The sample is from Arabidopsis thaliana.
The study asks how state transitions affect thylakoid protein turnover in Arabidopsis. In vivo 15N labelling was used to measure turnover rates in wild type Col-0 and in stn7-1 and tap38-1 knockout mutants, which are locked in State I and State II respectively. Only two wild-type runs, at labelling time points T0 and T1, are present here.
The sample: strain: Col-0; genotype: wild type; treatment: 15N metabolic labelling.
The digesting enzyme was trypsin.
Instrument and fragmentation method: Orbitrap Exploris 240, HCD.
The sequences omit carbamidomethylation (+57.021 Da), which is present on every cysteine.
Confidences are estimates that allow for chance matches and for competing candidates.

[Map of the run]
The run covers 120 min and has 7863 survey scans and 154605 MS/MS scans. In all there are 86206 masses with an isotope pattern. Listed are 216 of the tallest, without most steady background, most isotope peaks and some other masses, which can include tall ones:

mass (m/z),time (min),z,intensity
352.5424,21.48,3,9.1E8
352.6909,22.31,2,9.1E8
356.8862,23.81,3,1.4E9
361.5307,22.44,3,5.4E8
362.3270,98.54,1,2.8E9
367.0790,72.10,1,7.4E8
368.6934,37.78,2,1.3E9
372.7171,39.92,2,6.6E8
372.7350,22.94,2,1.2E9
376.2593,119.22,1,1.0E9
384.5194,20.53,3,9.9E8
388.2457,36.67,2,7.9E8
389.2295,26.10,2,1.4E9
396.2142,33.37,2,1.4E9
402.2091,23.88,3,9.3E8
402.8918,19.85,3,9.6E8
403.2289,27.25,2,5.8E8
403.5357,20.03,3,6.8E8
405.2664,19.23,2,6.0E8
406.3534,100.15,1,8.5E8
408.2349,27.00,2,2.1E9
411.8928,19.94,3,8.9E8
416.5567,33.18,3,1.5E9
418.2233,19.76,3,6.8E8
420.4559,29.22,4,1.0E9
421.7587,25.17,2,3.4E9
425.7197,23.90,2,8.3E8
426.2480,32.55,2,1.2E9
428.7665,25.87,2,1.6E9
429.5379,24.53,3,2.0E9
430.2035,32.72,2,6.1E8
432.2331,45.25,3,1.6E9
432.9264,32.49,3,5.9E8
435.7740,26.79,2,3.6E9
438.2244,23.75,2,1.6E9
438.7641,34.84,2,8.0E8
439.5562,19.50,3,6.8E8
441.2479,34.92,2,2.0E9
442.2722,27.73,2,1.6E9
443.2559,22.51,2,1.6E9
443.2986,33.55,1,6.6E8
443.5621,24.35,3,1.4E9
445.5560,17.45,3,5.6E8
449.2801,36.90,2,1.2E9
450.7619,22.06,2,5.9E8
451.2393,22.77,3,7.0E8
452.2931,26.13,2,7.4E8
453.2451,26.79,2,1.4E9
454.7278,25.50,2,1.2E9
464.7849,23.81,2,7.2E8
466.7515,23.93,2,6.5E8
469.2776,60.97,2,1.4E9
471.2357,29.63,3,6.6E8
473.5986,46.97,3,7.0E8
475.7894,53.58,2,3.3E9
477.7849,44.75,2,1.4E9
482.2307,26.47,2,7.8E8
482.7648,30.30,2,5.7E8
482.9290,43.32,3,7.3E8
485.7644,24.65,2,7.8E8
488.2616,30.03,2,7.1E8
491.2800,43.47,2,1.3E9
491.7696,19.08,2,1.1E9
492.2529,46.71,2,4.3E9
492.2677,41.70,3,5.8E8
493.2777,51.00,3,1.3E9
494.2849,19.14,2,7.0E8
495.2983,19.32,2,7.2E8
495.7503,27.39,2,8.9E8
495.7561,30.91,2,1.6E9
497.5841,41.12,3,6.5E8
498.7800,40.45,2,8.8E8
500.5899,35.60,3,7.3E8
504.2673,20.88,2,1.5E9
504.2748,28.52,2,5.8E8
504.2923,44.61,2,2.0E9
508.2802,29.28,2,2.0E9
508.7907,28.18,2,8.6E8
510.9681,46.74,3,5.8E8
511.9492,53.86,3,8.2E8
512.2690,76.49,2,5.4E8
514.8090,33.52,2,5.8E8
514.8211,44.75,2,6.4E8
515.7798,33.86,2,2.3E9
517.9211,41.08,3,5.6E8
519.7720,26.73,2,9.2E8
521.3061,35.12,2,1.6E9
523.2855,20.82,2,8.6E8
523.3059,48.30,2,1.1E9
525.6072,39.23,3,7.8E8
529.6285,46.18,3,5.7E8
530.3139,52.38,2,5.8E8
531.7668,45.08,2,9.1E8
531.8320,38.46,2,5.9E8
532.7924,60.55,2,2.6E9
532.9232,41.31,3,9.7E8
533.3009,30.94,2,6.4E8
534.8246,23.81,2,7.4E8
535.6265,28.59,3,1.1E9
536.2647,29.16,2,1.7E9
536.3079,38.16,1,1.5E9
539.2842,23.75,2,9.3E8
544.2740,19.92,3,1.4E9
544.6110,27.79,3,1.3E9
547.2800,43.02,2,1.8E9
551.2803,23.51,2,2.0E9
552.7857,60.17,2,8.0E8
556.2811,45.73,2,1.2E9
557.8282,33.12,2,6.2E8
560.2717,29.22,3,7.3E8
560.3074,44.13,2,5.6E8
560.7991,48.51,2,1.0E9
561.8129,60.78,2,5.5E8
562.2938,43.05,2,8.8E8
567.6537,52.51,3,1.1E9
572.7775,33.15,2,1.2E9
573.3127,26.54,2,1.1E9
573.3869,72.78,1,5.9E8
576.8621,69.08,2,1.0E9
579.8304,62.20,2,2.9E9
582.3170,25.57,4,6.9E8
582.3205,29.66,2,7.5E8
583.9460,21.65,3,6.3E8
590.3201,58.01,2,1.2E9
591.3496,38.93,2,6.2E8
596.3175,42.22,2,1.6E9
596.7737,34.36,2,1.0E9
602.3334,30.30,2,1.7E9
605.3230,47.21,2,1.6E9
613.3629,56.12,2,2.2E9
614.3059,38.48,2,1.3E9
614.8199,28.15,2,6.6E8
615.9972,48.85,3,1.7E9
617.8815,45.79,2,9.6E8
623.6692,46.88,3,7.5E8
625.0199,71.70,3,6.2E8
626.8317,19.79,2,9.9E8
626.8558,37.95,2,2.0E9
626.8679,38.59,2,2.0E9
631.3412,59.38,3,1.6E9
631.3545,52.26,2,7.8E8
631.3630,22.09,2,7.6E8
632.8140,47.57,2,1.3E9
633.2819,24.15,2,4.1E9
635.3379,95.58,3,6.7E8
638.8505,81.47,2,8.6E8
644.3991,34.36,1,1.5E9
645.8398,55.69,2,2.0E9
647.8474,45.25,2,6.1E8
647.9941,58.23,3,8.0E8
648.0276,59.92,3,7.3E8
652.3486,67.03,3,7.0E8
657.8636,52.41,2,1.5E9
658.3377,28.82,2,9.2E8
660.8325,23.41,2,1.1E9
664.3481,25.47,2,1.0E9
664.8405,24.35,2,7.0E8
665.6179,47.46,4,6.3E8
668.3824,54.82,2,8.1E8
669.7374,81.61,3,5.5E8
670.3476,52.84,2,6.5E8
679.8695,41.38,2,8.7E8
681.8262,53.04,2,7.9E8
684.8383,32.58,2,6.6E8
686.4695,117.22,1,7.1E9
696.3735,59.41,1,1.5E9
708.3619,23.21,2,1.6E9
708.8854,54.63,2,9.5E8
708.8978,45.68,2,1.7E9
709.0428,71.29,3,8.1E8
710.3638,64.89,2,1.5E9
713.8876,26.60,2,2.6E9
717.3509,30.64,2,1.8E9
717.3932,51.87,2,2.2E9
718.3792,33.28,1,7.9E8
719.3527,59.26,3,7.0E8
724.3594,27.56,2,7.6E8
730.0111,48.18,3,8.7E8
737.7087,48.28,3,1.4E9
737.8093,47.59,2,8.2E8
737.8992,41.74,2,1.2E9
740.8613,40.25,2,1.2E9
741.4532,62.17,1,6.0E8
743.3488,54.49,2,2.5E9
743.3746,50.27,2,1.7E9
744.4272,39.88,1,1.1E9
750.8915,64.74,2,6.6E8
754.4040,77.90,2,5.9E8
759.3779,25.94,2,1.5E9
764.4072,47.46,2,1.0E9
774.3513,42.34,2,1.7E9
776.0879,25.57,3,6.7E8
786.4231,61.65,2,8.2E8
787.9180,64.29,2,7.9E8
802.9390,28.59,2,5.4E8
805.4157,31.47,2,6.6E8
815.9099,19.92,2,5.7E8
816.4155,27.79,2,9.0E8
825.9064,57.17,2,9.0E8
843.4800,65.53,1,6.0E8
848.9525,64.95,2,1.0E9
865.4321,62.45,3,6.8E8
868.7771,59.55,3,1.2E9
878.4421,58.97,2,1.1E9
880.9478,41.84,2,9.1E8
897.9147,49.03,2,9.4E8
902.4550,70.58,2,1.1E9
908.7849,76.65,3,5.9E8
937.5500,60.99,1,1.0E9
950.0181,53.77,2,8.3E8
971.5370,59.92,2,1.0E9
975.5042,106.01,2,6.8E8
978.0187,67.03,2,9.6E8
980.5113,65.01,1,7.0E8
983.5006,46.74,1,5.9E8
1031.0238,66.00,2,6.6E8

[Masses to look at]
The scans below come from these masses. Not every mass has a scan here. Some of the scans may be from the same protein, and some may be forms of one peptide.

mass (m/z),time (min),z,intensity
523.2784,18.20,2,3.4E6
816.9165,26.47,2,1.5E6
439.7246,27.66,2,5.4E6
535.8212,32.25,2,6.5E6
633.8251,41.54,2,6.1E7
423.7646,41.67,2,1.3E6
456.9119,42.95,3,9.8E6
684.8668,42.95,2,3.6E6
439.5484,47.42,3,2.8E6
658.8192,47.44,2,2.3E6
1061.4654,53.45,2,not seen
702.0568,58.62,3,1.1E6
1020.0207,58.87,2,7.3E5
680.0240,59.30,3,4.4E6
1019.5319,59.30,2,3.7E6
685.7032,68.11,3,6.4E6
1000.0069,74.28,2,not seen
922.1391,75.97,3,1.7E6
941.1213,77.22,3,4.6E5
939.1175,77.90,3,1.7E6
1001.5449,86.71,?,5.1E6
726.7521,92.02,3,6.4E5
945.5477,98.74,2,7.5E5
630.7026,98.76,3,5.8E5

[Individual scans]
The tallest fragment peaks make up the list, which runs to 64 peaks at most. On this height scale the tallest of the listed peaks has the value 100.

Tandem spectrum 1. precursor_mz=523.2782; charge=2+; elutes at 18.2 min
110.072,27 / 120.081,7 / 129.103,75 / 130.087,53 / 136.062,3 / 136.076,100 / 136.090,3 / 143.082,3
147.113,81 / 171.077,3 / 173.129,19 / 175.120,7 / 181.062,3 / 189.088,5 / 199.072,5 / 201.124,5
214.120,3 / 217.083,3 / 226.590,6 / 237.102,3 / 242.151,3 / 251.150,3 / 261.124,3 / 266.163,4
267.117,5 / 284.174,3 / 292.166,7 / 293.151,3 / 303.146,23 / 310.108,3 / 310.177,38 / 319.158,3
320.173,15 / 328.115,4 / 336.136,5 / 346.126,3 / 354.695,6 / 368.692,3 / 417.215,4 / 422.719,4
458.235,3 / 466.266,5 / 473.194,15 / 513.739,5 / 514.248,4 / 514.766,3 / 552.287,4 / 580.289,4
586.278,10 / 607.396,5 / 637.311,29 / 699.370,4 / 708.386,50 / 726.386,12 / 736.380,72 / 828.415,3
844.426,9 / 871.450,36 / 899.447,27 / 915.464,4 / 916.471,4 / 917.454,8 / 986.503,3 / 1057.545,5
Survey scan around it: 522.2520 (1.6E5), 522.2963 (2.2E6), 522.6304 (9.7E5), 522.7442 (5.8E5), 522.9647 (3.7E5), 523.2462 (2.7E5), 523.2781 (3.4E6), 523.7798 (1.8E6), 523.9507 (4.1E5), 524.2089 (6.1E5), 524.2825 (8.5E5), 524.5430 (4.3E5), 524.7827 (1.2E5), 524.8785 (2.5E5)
Peak labels:
- 129.103: y1-H2O
- 130.087: y1-NH3
- 136.076: imm(Y)
- 147.113: y1
- 261.124: internal PY
- 292.166: y2-H2O
- 293.151: y2-NH3
- 303.146: b2-NH3
- 310.177: y2
- 319.158: b5++
- 320.173: b2
- 368.692: b6++
- 417.215: internal PYGV
- 466.266: y4
- 514.766: precursor-NH3++
- 580.289: b4
- 637.311: b5
- 708.386: a6
- 726.386: y6
- 736.380: b6
- 871.450: a7
- 899.447: b7
Rank 1: YRPYGVYK
Conf.: 0.99
Also possible: -
From: Starch synthase 1, chloroplastic/amyloplastic (SS1, Q9FNF2)
Likely also present: TVAAAVAAAPENSNKR, charge 3, m/z 523.95; its peaks: y1 175.120, b2 201.124, y7 844.426, y8 915.464, y9 986.503, y10 1057.545

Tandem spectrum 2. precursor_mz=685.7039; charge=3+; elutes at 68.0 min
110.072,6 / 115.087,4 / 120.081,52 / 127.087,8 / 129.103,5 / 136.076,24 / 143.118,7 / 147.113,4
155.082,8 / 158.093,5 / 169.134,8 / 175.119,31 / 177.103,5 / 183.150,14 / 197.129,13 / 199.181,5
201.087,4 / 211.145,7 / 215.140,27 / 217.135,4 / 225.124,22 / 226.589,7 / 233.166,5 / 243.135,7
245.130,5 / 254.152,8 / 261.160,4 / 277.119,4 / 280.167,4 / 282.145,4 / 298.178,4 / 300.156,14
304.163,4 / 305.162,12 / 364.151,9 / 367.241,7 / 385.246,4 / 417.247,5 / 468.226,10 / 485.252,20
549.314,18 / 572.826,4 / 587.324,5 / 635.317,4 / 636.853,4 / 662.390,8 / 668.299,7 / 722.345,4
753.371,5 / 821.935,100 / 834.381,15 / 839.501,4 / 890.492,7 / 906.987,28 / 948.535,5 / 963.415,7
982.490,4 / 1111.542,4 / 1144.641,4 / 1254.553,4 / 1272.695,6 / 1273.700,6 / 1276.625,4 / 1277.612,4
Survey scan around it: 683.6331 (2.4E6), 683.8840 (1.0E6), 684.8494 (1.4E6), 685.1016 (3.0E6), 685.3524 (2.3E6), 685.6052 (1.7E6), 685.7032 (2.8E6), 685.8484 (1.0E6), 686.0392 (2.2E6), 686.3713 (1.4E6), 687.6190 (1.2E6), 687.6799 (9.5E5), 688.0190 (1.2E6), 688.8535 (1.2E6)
Peak labels:
- 120.081: imm(F)
- 158.093: y1-NH3
- 175.119: y1
- 183.150: internal LP-CO
- 211.145: internal LP
- 215.140: a2
- 225.124: b2-H2O
- 233.166: internal FI-CO
- 243.135: b2
- 261.160: internal FI
- 282.145: b3-H2O
- 300.156: b3
- 549.314: y5
- 753.371: internal PIRPEC
- 821.935: y14++
- 890.492: y8
- 906.987: y16++
- 1276.625: y11
Rank 1: ELGLPIRPECPMIGFIGR
Conf.: 0.90
Also possible: -
From: Starch synthase 1, chloroplastic/amyloplastic (SS1, Q9FNF2)

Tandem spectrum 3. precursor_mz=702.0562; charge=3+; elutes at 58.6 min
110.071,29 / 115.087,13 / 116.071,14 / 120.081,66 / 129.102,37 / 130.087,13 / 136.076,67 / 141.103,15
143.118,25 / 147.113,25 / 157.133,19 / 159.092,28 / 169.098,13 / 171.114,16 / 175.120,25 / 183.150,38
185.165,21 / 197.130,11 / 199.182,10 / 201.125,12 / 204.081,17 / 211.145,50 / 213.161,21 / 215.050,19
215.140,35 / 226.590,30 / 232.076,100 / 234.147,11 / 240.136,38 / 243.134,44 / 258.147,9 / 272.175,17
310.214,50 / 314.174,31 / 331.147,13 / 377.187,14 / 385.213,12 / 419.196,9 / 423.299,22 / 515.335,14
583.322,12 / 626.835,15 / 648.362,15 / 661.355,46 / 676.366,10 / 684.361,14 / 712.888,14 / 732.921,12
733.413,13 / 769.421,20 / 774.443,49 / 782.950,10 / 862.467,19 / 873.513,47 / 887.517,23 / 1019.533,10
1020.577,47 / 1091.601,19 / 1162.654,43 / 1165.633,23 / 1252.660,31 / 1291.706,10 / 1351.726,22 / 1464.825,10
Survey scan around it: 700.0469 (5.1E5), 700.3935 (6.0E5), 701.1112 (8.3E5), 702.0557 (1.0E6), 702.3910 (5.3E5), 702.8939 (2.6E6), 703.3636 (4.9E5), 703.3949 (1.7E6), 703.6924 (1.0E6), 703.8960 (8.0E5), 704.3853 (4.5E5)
Peak labels:
- 110.071: imm(H)
- 129.102: y1-H2O
- 130.087: y1-NH3
- 147.113: y1
- 204.081: a2
- 232.076: b2
- 258.147: y2-NH3
- 310.214: internal VPL
- 331.147: b3
- 423.299: internal PLVI
- 583.322: y10++
- 626.835: y11++
- 676.366: y12++
- 732.921: y13++
- 887.517: y16++
- 1165.633: b11
- 1252.660: y11
- 1351.726: y12
- 1464.825: y13
Rank 1: ACVPLVIVSPEHTIEALQK
Conf.: 0.90
Also possible: -
From: 16S rRNA processing protein RimM family (C24_LOCUS24707, A0A5S9YCN4)
Likely also present: IEAAFVLGQLESK, charge 2, m/z 702.89; its peaks: y2 234.147, b2 243.134, b3 314.174, b4 385.213, y6 661.355, y7 774.443, y8 873.513, y9 1020.577, y11 1162.654

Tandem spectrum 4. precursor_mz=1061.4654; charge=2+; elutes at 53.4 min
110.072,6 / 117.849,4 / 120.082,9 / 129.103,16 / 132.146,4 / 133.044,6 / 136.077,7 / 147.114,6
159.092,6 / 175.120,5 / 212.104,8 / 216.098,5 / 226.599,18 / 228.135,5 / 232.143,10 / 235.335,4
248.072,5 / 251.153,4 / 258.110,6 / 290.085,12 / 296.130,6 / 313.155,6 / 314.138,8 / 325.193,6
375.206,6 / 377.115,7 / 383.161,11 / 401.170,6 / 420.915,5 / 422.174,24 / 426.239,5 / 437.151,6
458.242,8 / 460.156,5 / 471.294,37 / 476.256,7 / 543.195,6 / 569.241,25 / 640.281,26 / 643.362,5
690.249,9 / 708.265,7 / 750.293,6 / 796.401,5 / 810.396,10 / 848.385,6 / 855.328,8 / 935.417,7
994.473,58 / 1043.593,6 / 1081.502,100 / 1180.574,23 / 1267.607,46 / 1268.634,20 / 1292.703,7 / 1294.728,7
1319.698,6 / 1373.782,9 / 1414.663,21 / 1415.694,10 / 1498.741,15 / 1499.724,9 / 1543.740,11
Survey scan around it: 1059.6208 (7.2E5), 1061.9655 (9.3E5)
Peak labels:
- 120.082: imm(F)
- 129.103: y1-H2O
- 133.044: imm(C(cam))
- 147.114: y1
- 248.072: internal SC
- 290.085: internal CE
- 314.138: b3-H2O
- 377.115: internal SCE
- 401.170: b4-H2O
- 422.174: y3
- 426.239: internal PSGLA
- 437.151: internal CEF
- 569.241: y4
- 640.281: y5
- 690.249: b6-H2O
- 708.265: b6
- 810.396: y7
- 855.328: b7
- 994.473: y9
- 1081.502: y10
- 1180.574: y11
- 1267.607: y12
- 1414.663: y13
- 1543.740: y14
Rank 1: ETTSCEFSVSPSGLAFCDK
Conf.: 0.99
Also possible: -
From: Peptidyl-prolyl cis-trans isomerase FKBP13, chloroplastic (FKBP13, Q9SCY2)

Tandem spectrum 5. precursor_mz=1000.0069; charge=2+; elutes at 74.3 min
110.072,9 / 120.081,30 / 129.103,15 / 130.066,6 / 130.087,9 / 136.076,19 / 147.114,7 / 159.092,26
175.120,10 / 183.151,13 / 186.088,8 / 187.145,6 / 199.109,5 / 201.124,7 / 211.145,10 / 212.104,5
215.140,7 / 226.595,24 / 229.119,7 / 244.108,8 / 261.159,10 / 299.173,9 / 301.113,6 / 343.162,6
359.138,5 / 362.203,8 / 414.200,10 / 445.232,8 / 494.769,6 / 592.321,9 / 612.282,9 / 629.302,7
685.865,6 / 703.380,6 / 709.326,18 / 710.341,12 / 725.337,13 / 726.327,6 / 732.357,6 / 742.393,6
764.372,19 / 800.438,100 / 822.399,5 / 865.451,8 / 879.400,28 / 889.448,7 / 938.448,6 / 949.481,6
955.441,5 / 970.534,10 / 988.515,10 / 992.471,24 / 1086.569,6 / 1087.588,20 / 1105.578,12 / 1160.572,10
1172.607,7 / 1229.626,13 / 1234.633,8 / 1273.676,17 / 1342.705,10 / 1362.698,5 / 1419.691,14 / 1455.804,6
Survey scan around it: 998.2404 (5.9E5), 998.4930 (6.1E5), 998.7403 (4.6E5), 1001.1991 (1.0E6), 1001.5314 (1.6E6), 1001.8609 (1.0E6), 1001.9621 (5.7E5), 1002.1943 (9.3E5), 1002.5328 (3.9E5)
Peak labels:
- 129.103: y1-H2O
- 130.087: y1-NH3
- 147.114: y1
- 159.092: imm(W)
- 244.108: b2
- 261.159: y3
- 299.173: internal QGI
- 359.138: b3
- 362.203: y4
- 414.200: internal DQGI
- 703.380: y7
- 800.438: y8
- 970.534: y10
- 1172.607: y12
- 1229.626: y13
- 1342.705: y14
- 1455.804: y15
Rank 1: GWDQGILGSDGIPPMLTGGK
Conf.: 0.99
Also possible: -
From: Peptidyl-prolyl cis-trans isomerase FKBP13, chloroplastic (FKBP13, Q9SCY2)

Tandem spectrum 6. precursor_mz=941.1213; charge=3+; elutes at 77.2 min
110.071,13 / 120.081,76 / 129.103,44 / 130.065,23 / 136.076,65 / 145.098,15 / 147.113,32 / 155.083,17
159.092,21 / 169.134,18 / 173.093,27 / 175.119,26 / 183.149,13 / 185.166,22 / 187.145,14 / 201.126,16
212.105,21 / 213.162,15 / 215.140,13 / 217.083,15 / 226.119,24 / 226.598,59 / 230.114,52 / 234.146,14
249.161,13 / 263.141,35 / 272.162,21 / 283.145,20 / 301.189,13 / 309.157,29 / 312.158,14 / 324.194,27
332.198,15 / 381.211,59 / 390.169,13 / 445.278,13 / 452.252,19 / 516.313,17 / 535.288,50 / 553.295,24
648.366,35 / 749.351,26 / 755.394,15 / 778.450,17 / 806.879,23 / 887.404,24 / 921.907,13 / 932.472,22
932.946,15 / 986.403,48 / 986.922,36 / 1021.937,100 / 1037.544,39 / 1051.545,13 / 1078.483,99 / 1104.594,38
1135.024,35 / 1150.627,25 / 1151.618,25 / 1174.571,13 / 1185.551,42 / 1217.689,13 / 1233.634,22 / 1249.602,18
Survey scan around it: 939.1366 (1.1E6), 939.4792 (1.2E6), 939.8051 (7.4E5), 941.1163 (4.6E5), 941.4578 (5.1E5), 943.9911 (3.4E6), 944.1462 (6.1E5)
Peak labels:
- 120.081: imm(F)
- 136.076: imm(Y)
- 145.098: internal AT-CO
- 155.083: internal AT-H2O
- 173.093: internal AT
- 175.119: y1
- 185.166: internal LV-CO
- 187.145: internal TL-CO
- 212.105: internal GAT-H2O
- 213.162: internal LV
- 215.140: internal TL
- 230.114: internal GAT
- 324.194: b3
- 381.211: b4
- 452.252: b5
- 535.288: b6-H2O
- 553.295: b6
- 648.366: b7-H2O
- 749.351: y12++
- 806.879: y13++
- 887.404: y7
- 921.907: y15++
- 986.403: y16++
- 1021.937: y17++
- 1078.483: y18++
- 1135.024: y19++
- 1185.551: y20++
Rank 1: [Gln->pyro-Glu]-QLVGATLLAEDDDRPELDEGEFYSR
Conf.: 0.99
Also possible: -
From: 16S rRNA processing protein RimM family (C24_LOCUS24707, A0A5S9YCN4)

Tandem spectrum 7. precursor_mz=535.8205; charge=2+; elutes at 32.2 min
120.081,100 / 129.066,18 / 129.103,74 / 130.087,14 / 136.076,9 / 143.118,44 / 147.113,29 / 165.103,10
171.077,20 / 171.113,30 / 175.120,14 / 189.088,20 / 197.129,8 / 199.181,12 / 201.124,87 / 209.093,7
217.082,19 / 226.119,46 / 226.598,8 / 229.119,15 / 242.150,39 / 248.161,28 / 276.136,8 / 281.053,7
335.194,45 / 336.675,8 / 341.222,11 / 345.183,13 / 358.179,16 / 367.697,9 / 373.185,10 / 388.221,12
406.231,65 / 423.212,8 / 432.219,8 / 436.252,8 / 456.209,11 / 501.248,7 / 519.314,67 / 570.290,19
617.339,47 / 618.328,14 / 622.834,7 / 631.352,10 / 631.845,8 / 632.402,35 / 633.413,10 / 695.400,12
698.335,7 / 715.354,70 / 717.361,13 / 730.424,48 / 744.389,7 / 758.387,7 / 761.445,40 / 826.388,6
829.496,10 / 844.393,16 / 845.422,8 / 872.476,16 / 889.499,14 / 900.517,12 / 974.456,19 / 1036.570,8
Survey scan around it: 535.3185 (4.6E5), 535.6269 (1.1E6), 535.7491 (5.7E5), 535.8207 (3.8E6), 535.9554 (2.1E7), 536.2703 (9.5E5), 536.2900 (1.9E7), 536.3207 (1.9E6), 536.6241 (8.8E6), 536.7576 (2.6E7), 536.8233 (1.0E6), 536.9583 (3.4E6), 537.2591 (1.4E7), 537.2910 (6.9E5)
Peak labels:
- 143.118: a2
- 171.113: b2
- 175.120: y1
- 242.150: b3
- 341.222: b4
- 617.339: y6
- 730.424: y7
- 829.496: y8
Rank 1: GIAVIGGNTIR
Conf.: 0.99
Also possible: -
From: Protein COFACTOR ASSEMBLY OF COMPLEX C SUBUNIT B CCB4, chloroplastic (CCB4, Q6NQK9)
Likely also present: TNKPQFQEIIASTK, charge 3, m/z 535.62; its peaks: y1 147.113, y2 248.161, y3 335.194, y4 406.231, y5 519.314, y6 632.402, y7 761.445, y8 889.499, y9 1036.570

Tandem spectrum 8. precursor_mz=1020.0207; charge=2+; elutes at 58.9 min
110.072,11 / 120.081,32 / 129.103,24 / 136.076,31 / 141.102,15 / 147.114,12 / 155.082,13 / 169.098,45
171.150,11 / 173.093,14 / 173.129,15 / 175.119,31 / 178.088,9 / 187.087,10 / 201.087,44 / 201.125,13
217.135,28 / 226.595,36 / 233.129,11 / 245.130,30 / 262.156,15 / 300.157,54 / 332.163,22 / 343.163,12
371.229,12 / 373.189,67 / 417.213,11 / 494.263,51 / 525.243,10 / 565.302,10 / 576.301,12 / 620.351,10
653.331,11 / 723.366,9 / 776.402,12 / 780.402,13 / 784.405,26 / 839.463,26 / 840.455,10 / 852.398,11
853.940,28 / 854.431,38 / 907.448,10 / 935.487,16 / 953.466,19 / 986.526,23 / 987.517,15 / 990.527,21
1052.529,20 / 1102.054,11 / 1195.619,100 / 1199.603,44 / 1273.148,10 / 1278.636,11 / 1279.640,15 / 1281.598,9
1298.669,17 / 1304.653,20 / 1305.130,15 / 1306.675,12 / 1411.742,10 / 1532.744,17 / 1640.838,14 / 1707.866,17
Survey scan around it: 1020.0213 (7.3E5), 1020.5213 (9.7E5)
Peak labels:
- 120.081: imm(F)
- 129.103: y1-H2O
- 136.076: imm(Y)
- 147.114: y1
- 173.093: a2
- 201.087: b2
- 300.157: b3
- 332.163: internal APY
- 343.163: internal NN[Deamidated]L
- 494.263: y4
- 565.302: y5
- 723.366: b7-H2O
- 840.455: b8
- 852.398: y8
- 953.466: y9
- 987.517: b9
- 1052.529: y10
- 1199.603: y11
- 1298.669: y12
- 1411.742: y13
- 1640.838: y15
Rank 1: AEVVNN[Deamidated]LVFVTSEAAPYSK
Conf.: 0.55
Also possible: AEVVN[Deamidated]NLVFVTSEAAPYSK - 0.40
Too few site-determining ions to place the modification firmly.
From: Starch synthase 1, chloroplastic/amyloplastic (SS1, Q9FNF2)

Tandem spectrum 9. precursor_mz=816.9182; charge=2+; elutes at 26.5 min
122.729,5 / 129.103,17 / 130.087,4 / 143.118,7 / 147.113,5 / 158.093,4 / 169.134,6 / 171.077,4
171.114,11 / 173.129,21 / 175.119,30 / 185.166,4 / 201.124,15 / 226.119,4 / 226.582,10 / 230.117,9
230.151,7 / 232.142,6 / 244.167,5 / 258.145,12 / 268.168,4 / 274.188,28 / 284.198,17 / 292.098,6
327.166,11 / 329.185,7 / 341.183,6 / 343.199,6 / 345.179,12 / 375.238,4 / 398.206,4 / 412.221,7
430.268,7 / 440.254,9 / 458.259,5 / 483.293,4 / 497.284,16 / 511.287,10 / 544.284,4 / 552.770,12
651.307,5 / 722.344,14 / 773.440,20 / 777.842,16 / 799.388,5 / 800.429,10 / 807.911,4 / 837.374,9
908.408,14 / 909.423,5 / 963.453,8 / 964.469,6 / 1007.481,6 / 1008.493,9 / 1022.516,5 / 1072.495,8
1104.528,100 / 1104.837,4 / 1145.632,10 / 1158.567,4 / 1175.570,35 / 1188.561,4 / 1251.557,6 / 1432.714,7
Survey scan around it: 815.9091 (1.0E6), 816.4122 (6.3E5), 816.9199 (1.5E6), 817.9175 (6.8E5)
Peak labels:
- 143.118: internal GI-CO
- 158.093: y1-NH3
- 171.114: internal GI
- 173.129: a2
- 175.119: y1
- 201.124: b2
- 258.145: internal SGI
- 268.168: internal APV
- 327.166: b4-H2O
- 329.185: internal SGIA
- 345.179: b4
- 430.268: a5
- 440.254: b5-H2O
- 458.259: b5
- 511.287: b6-H2O
- 552.770: y11++
- 651.307: y6
- 722.344: y7
- 807.911: precursor-H2O++
- 837.374: y8
- 908.408: y9
- 1007.481: y10
- 1104.528: y11
- 1175.570: y12
- 1432.714: y15
Rank 1: TVSGIAPVADASSSQSR
Conf.: 0.99
Also possible: -
From: Protein COFACTOR ASSEMBLY OF COMPLEX C SUBUNIT B CCB4, chloroplastic (CCB4, Q6NQK9)

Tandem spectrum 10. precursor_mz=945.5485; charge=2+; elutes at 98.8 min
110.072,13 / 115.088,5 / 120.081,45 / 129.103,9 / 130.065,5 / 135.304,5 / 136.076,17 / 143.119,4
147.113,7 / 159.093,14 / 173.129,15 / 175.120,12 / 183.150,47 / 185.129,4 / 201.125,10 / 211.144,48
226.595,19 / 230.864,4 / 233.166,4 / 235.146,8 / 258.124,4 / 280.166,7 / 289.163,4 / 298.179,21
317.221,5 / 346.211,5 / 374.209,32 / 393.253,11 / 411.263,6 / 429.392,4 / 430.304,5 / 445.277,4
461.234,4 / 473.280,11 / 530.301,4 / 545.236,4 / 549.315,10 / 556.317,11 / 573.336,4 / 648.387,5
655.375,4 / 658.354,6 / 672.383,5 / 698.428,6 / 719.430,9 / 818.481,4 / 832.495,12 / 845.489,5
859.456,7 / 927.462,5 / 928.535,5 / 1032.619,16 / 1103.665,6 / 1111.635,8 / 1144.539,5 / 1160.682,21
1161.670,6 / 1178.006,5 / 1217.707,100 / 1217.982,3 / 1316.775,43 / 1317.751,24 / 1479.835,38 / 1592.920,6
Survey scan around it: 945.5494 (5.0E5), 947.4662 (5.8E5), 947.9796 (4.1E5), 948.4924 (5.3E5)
Peak labels:
- 120.081: imm(F)
- 136.076: imm(Y)
- 173.129: a2
- 175.120: y1
- 183.150: internal LP-CO
- 185.129: internal LA
- 201.125: b2
- 211.144: internal LP
- 280.166: b3-H2O
- 289.163: y2
- 298.179: b3
- 374.209: internal PIY
- 393.253: b4-H2O
- 411.263: b4
- 473.280: internal PIYV
- 530.301: internal PIYVG
- 549.315: y4
- 556.317: b5-H2O
- 648.387: y5
- 655.375: b6-H2O
- 719.430: y6
- 845.489: y16++
- 1032.619: y9
- 1103.665: y10
- 1160.682: y11
- 1217.707: y12
- 1316.775: y13
- 1479.835: y14
- 1592.920: y15
Rank 1: SLPIYVGGASLLAVLFNR
Conf.: 0.99
Also possible: -
From: Protein COFACTOR ASSEMBLY OF COMPLEX C SUBUNIT B CCB4, chloroplastic (CCB4, Q6NQK9)

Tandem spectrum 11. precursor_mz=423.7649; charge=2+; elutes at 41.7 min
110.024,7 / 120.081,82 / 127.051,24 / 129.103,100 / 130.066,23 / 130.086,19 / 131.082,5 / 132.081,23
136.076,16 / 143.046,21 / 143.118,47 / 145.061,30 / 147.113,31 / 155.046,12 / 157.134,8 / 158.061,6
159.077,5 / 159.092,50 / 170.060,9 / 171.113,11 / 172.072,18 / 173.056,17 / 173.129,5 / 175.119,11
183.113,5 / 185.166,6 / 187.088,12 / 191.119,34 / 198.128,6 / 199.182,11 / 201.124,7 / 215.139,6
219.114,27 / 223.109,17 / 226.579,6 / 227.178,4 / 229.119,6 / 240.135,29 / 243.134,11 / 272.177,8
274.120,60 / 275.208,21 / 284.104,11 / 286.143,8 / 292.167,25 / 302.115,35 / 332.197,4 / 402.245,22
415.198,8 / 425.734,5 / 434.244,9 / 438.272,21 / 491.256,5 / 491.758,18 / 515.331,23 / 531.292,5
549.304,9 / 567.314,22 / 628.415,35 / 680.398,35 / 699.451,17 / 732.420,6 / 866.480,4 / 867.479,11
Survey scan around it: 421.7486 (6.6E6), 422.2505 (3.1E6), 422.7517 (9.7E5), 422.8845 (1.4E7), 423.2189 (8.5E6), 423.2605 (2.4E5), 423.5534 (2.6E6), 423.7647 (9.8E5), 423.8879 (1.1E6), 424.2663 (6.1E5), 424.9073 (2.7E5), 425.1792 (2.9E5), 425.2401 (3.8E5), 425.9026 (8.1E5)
Peak labels:
- 120.081: imm(F)
- 175.119: y1
- 191.119: a2
- 219.114: b2
- 332.197: b3
- 402.245: y3
- 515.331: y4
- 628.415: y5
- 699.451: y6
Rank 1: FALILNR
Conf.: 0.99
Also possible: -
From: Alpha-mannosidase 2 (GMII, Q9LFR0)
Likely also present: DGIDWLEYKK, charge 3, m/z 422.89; its peaks: y1 147.113, b2 173.056, y2 275.208, b3 286.143, y3 438.272, y4 567.314, y5 680.398, y6 866.480

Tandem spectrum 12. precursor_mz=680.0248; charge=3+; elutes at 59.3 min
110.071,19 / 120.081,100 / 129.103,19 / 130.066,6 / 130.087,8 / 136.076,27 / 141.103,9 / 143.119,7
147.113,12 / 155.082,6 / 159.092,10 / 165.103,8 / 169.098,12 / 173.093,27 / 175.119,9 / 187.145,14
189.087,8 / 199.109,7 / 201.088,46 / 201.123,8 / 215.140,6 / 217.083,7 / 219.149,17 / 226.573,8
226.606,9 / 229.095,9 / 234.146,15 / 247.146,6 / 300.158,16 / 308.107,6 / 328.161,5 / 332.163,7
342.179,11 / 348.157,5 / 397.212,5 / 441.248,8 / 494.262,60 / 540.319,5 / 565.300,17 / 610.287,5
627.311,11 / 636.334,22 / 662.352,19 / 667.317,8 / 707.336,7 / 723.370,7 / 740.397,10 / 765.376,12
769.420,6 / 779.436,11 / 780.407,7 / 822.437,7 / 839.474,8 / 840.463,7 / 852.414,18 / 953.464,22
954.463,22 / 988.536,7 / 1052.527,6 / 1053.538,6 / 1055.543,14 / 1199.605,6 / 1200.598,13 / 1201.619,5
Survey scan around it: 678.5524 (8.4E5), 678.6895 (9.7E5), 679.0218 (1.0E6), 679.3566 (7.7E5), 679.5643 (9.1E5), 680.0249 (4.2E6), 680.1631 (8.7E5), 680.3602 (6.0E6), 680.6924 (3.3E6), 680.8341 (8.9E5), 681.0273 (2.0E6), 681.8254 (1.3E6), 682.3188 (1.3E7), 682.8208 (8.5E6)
Peak labels:
- 120.081: imm(F)
- 129.103: y1-H2O
- 130.087: y1-NH3
- 136.076: imm(Y)
- 141.103: internal AP-CO
- 147.113: y1
- 169.098: internal AP
- 173.093: a2
- 189.087: internal TS
- 199.109: y3++
- 201.088: b2
- 201.123: internal VT
- 217.083: internal SE
- 219.149: internal VF-CO
- 229.095: internal NN
- 234.146: y2
- 247.146: internal VF
- 300.158: b3
- 328.161: internal VNN
- 332.163: internal APY
- 342.179: internal NNL
- 348.157: internal PYS
- 397.212: y3
- 441.248: internal VNNL
- 494.262: y4
- 565.300: y5
- 610.287: b6-NH3
- 627.311: b6
- 636.334: y6
- 723.370: b7-NH3
- 740.397: b7
- 765.376: y7
- 822.437: b8-NH3
- 839.474: b8
- 852.414: y8
- 953.464: y9
- 954.463: y9 isotope
- 1052.527: y10
- 1053.538: y10 isotope
- 1199.605: y11
Rank 1: AEVVNNLVFVTSEAAPYSK
Conf.: 0.99
Also possible: -
From: Starch synthase 1, chloroplastic/amyloplastic (SS1, Q9FNF2)

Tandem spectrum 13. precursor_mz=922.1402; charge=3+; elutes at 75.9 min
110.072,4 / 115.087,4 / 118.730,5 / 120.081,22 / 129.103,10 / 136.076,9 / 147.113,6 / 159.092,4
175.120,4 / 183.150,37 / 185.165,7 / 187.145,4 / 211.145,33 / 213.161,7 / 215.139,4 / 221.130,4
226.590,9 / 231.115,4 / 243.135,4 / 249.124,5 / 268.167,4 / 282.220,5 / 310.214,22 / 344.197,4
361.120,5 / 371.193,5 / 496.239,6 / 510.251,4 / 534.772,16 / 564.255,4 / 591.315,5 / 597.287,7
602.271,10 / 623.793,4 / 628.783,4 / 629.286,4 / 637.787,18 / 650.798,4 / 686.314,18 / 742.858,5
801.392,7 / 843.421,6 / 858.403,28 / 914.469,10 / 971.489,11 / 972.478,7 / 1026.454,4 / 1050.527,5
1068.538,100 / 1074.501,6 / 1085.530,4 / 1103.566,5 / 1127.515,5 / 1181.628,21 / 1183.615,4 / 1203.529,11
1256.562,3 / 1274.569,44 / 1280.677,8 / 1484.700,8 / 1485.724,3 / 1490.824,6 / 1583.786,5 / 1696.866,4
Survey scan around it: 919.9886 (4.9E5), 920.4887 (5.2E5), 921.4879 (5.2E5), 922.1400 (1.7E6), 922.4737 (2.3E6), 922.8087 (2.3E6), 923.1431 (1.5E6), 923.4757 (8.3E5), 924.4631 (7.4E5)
Peak labels:
- 110.072: imm(H)
- 120.081: imm(F)
- 129.103: y1-H2O
- 136.076: imm(Y)
- 147.113: y1
- 183.150: internal PL-CO
- 185.165: internal LV-CO
- 187.145: internal TL-CO
- 211.145: internal PL
- 213.161: internal LV
- 215.139: internal TL
- 221.130: a2
- 231.115: b2-H2O
- 249.124: b2
- 268.167: internal PLG
- 310.214: internal PLV
- 344.197: b3-H2O
- 361.120: internal ACE
- 496.239: y4
- 534.772: y10++
- 591.315: y11++
- 597.287: y5
- 602.271: b10++
- 628.783: b11-H2O++
- 629.286: b11-H2O++ isotope
- 637.787: b11++
- 686.314: b12++
- 742.858: b13++
- 801.392: y7
- 843.421: b7
- 858.403: y8
- 914.469: b8
- 971.489: y9
- 1050.527: y10-H2O
- 1068.538: y10
- 1074.501: b9
- 1181.628: y11
- 1203.529: b10
- 1256.562: b11-H2O
- 1274.569: b11
- 1280.677: y12
- 1484.700: b13
- 1490.824: y14
- 1583.786: b14
- 1696.866: b15
Rank 1: FTLLCHAACEAPLVLPLGGFTYGEK
Conf.: 0.99
Also possible: -
From: Starch synthase 1, chloroplastic/amyloplastic (SS1, Q9FNF2)

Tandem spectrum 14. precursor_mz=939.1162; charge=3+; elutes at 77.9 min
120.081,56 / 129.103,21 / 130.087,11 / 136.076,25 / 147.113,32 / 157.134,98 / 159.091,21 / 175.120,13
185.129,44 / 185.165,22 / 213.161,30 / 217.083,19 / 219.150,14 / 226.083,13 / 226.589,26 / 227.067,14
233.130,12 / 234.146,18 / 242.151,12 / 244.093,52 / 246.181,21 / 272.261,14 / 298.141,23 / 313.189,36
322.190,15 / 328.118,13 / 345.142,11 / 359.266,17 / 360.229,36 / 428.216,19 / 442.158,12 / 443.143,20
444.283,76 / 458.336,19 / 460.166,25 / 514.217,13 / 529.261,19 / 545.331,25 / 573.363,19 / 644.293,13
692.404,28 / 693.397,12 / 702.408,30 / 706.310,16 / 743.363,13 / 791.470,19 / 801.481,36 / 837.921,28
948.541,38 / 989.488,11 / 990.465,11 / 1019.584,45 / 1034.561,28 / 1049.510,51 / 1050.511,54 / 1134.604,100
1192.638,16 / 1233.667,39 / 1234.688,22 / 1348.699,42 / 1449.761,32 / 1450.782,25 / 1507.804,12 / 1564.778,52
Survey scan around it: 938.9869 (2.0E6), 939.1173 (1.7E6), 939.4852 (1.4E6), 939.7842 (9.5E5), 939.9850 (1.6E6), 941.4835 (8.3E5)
Peak labels:
- 120.081: imm(F)
- 129.103: y1-H2O
- 130.087: y1-NH3
- 136.076: imm(Y)
- 147.113: y1
- 159.091: imm(W)
- 217.083: b2
- 226.083: internal EGG-H2O
- 234.146: y2
- 244.093: internal EGG
- 298.141: b3-H2O
- 444.283: y4
- 545.331: y5
- 692.404: y6
- 706.310: b6
- 791.470: y7
- 989.488: y20-H2O++
- 1034.561: y9
- 1192.638: y11
Rank 1: DTVENFNPYAEGGAGTGTGWVFTPLSK
Conf.: 0.90
Also possible: -
From: Starch synthase 1, chloroplastic/amyloplastic (SS1, Q9FNF2)
Likely also present: AIQDTDVDAFVEDVLVK, charge 2, m/z 938.98; its peaks: b2 185.129, y2 246.181, b3 313.189, y3 359.266, b4 428.216, y4 458.336, b5 529.261, y5 573.363, b6 644.293, y6 702.408, b7 743.363, y7 801.481, y8 948.541, y9 1019.584, y10 1134.604, y12 1348.699, y13 1449.761, y14 1564.778

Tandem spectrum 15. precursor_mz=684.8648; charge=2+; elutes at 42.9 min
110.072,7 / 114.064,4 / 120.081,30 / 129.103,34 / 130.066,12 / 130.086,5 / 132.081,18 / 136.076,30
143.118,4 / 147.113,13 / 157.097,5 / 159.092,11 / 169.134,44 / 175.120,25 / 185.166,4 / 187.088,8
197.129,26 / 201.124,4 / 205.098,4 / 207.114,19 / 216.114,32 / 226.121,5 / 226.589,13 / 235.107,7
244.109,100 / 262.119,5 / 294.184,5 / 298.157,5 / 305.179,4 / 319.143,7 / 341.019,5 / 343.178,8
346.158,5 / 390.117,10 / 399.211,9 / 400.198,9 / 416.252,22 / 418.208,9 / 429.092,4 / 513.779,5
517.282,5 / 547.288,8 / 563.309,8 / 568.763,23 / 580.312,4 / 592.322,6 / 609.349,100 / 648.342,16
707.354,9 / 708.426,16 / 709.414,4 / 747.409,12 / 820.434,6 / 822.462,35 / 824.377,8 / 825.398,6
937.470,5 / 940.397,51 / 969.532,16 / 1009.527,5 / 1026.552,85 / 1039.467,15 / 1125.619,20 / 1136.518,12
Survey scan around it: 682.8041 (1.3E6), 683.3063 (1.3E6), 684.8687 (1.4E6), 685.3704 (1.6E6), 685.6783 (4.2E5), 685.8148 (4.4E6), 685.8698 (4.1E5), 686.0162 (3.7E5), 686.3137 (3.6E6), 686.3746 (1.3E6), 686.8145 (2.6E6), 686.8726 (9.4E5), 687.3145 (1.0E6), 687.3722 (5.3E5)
Peak labels:
- 110.072: imm(H)
- 120.081: imm(F)
- 129.103: internal VG-CO
- 157.097: internal VG
- 159.092: imm(W)
- 169.134: internal VP-CO
- 175.120: y1
- 197.129: internal VP
- 201.124: internal IS
- 205.098: internal GF
- 216.114: a2
- 244.109: b2
- 262.119: internal FN
- 319.143: internal GFN
- 343.178: b3
- 399.211: y3
- 400.198: b4
- 418.208: internal VGFN
- 513.779: y9++
- 563.309: y10++
- 592.322: y5-NH3
- 609.349: y5
- 822.462: y7
- 969.532: y8
- 1009.527: y9-NH3
- 1026.552: y9
- 1125.619: y10
Rank 1: GWVGFNVPISHR
Conf.: 0.99
Also possible: -
From: Starch synthase 1, chloroplastic/amyloplastic (SS1, Q9FNF2)

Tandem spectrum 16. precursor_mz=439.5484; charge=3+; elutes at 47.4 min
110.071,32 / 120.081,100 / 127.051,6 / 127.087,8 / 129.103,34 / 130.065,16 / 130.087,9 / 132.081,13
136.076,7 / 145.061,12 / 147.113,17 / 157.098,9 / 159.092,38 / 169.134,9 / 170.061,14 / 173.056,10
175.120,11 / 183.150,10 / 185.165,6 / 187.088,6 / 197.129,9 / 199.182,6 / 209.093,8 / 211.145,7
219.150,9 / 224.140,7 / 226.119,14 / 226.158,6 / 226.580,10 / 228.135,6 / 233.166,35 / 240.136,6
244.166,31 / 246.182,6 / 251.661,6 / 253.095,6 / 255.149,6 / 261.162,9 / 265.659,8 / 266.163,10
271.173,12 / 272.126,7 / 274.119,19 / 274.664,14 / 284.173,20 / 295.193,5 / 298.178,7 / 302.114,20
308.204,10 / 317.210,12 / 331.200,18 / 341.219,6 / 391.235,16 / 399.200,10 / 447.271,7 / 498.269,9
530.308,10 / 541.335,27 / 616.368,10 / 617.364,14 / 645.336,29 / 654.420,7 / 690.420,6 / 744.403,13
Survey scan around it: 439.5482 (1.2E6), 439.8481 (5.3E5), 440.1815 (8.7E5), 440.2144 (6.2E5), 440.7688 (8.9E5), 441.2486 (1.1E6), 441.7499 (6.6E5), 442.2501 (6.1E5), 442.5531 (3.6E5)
Peak labels:
- 110.071: imm(H)
- 120.081: imm(F)
- 129.103: y1-H2O
- 130.087: y1-NH3
- 145.061: a2
- 147.113: y1
- 159.092: imm(W)
- 173.056: b2
- 266.163: y2-H2O
- 272.126: b3
- 284.173: y2
- 399.200: y3
- 498.269: y4
- 645.336: y5
- 744.403: y6
Rank 1: DGVDWVFVDHK
Conf.: 0.99
Also possible: -
From: Starch synthase 1, chloroplastic/amyloplastic (SS1, Q9FNF2)

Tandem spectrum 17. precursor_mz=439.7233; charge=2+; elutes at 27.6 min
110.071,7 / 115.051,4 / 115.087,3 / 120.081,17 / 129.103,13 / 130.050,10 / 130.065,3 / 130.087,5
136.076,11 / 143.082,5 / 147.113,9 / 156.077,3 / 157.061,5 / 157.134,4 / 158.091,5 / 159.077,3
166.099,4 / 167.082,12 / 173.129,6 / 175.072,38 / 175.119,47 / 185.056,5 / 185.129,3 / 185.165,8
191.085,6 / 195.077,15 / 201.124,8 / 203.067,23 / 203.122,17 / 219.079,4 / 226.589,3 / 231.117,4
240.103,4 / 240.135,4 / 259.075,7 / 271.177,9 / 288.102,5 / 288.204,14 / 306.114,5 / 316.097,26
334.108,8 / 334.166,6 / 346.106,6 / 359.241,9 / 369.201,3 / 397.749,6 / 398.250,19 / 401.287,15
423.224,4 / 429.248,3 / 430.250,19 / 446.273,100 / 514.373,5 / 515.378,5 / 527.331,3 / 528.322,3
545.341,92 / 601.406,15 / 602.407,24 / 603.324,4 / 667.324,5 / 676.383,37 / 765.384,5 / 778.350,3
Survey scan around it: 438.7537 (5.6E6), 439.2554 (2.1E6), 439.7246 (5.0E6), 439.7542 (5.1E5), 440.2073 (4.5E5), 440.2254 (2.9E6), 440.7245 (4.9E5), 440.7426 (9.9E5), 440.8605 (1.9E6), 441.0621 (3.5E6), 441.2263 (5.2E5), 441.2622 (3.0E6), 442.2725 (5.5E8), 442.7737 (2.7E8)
Peak labels:
- 157.134: internal AL-CO
- 158.091: y1-NH3
- 159.077: internal SA
- 175.072: a2
- 175.119: y1
- 185.056: b2-H2O
- 185.129: internal AL
- 191.085: internal SM-CO
- 203.067: b2
- 203.122: internal MV-CO
- 219.079: internal SM
- 231.117: internal MV
- 271.177: y2-NH3
- 288.204: y2
- 306.114: a3
- 316.097: b3-H2O
- 334.108: b3
- 359.241: y3
- 429.248: y4-NH3
- 446.273: y4
- 527.331: y5-H2O
- 545.341: y5
- 676.383: y6
Rank 1: DSMVSALR
Conf.: 0.99
Also possible: -
From: Starch synthase 1, chloroplastic/amyloplastic (SS1, Q9FNF2)

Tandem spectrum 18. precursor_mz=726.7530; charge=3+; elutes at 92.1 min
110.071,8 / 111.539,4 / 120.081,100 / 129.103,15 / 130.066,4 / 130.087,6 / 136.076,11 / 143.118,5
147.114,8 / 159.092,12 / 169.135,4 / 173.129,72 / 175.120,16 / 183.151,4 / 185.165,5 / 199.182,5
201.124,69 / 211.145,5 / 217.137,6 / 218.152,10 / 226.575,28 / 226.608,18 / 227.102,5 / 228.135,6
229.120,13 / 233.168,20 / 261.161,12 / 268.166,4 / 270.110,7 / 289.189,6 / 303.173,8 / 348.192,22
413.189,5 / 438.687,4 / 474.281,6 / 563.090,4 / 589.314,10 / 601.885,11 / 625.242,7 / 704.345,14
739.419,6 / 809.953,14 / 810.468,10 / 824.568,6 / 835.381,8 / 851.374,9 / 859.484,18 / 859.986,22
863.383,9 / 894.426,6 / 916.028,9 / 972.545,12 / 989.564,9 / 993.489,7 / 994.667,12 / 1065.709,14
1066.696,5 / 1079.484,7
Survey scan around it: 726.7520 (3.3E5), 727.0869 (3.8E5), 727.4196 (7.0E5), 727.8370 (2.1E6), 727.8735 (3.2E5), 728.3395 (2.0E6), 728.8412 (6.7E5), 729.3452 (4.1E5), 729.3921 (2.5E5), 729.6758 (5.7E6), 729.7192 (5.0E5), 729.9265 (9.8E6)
Peak labels:
- 110.071: imm(H)
- 120.081: imm(F)
- 129.103: y1-H2O
- 130.087: y1-NH3
- 147.114: y1
- 159.092: imm(W)
- 173.129: a2
- 183.151: internal PI-CO
- 201.124: b2
- 211.145: internal PI
- 218.152: y2
- 233.168: internal LF-CO
- 261.161: internal LF
- 289.189: y3
- 348.192: b3
- 601.885: y12++
- 809.953: y15++
- 824.568: y8
- 859.484: y16++
- 859.986: y16++ isotope
- 916.028: y17++
- 972.545: b18-NH3++
- 989.564: y18++
- 994.667: y10
- 1065.709: y11
Rank 1: SLFLVN[Deamidated]DWHAGLVPILLAAK
Conf.: 0.95
Also possible: -
From: Starch synthase 1, chloroplastic/amyloplastic (SS1, Q9FNF2)

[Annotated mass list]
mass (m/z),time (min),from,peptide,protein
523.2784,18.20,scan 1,YRPYGVYK,SS1
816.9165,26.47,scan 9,TVSGIAPVADASSSQSR,CCB4
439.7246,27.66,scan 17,DSMVSALR,SS1
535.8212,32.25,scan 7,GIAVIGGNTIR,CCB4
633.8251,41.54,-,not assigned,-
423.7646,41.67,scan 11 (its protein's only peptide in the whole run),FALILNR,GMII (rests on one peptide)
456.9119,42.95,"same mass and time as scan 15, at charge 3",GWVGFNVPISHR,SS1
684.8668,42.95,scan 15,GWVGFNVPISHR,SS1
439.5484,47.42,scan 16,DGVDWVFVDHK,SS1
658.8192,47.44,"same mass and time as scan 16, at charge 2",DGVDWVFVDHK,SS1
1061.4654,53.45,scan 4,ETTSCEFSVSPSGLAFCDK,FKBP13
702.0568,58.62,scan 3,ACVPLVIVSPEHTIEALQK,16S rRNA processing protein RimM family (A0A5S9YCN4)
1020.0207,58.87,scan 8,AEVVNN[Deamidated]LVFVTSEAAPYSK (site uncertain),SS1
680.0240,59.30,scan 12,AEVVNNLVFVTSEAAPYSK,SS1
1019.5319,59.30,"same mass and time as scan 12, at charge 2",AEVVNNLVFVTSEAAPYSK,SS1
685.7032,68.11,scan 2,ELGLPIRPECPMIGFIGR,SS1
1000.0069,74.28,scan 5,GWDQGILGSDGIPPMLTGGK,FKBP13
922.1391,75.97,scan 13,FTLLCHAACEAPLVLPLGGFTYGEK,SS1
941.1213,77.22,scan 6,[Gln->pyro-Glu]-QLVGATLLAEDDDRPELDEGEFYSR,16S rRNA processing protein RimM family (A0A5S9YCN4)
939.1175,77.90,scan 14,DTVENFNPYAEGGAGTGTGWVFTPLSK,SS1
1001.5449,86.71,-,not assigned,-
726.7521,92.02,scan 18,SLFLVN[Deamidated]DWHAGLVPILLAAK,SS1
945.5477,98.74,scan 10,SLPIYVGGASLLAVLFNR,CCB4
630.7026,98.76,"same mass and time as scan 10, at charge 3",SLPIYVGGASLLAVLFNR,CCB4

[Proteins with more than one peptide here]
- Scans 1, 2, 8, 12, 13, 14, 15, 16, 17 and 18: 9 peptides of Starch synthase 1, chloroplastic/amyloplastic (SS1, Q9FNF2). These scans cover residues 138-156, 224-234, 257-309, 449-466, 517-528 and 569-603 of its 652 residues.
- Scans 3 and 6: 2 peptides of 16S rRNA processing protein RimM family (C24_LOCUS24707, A0A5S9YCN4). These scans cover residues 159-183 and 442-460 of its 695 residues.
- Scans 4 and 5: 2 peptides of Peptidyl-prolyl cis-trans isomerase FKBP13, chloroplastic (FKBP13, Q9SCY2). These scans cover residues 80-98 and 148-167 of its 208 residues.
- Scans 7, 9 and 10: 3 peptides of Protein COFACTOR ASSEMBLY OF COMPLEX C SUBUNIT B CCB4, chloroplastic (CCB4, Q6NQK9). These scans cover residues 68-102 and 251-261 of its 297 residues.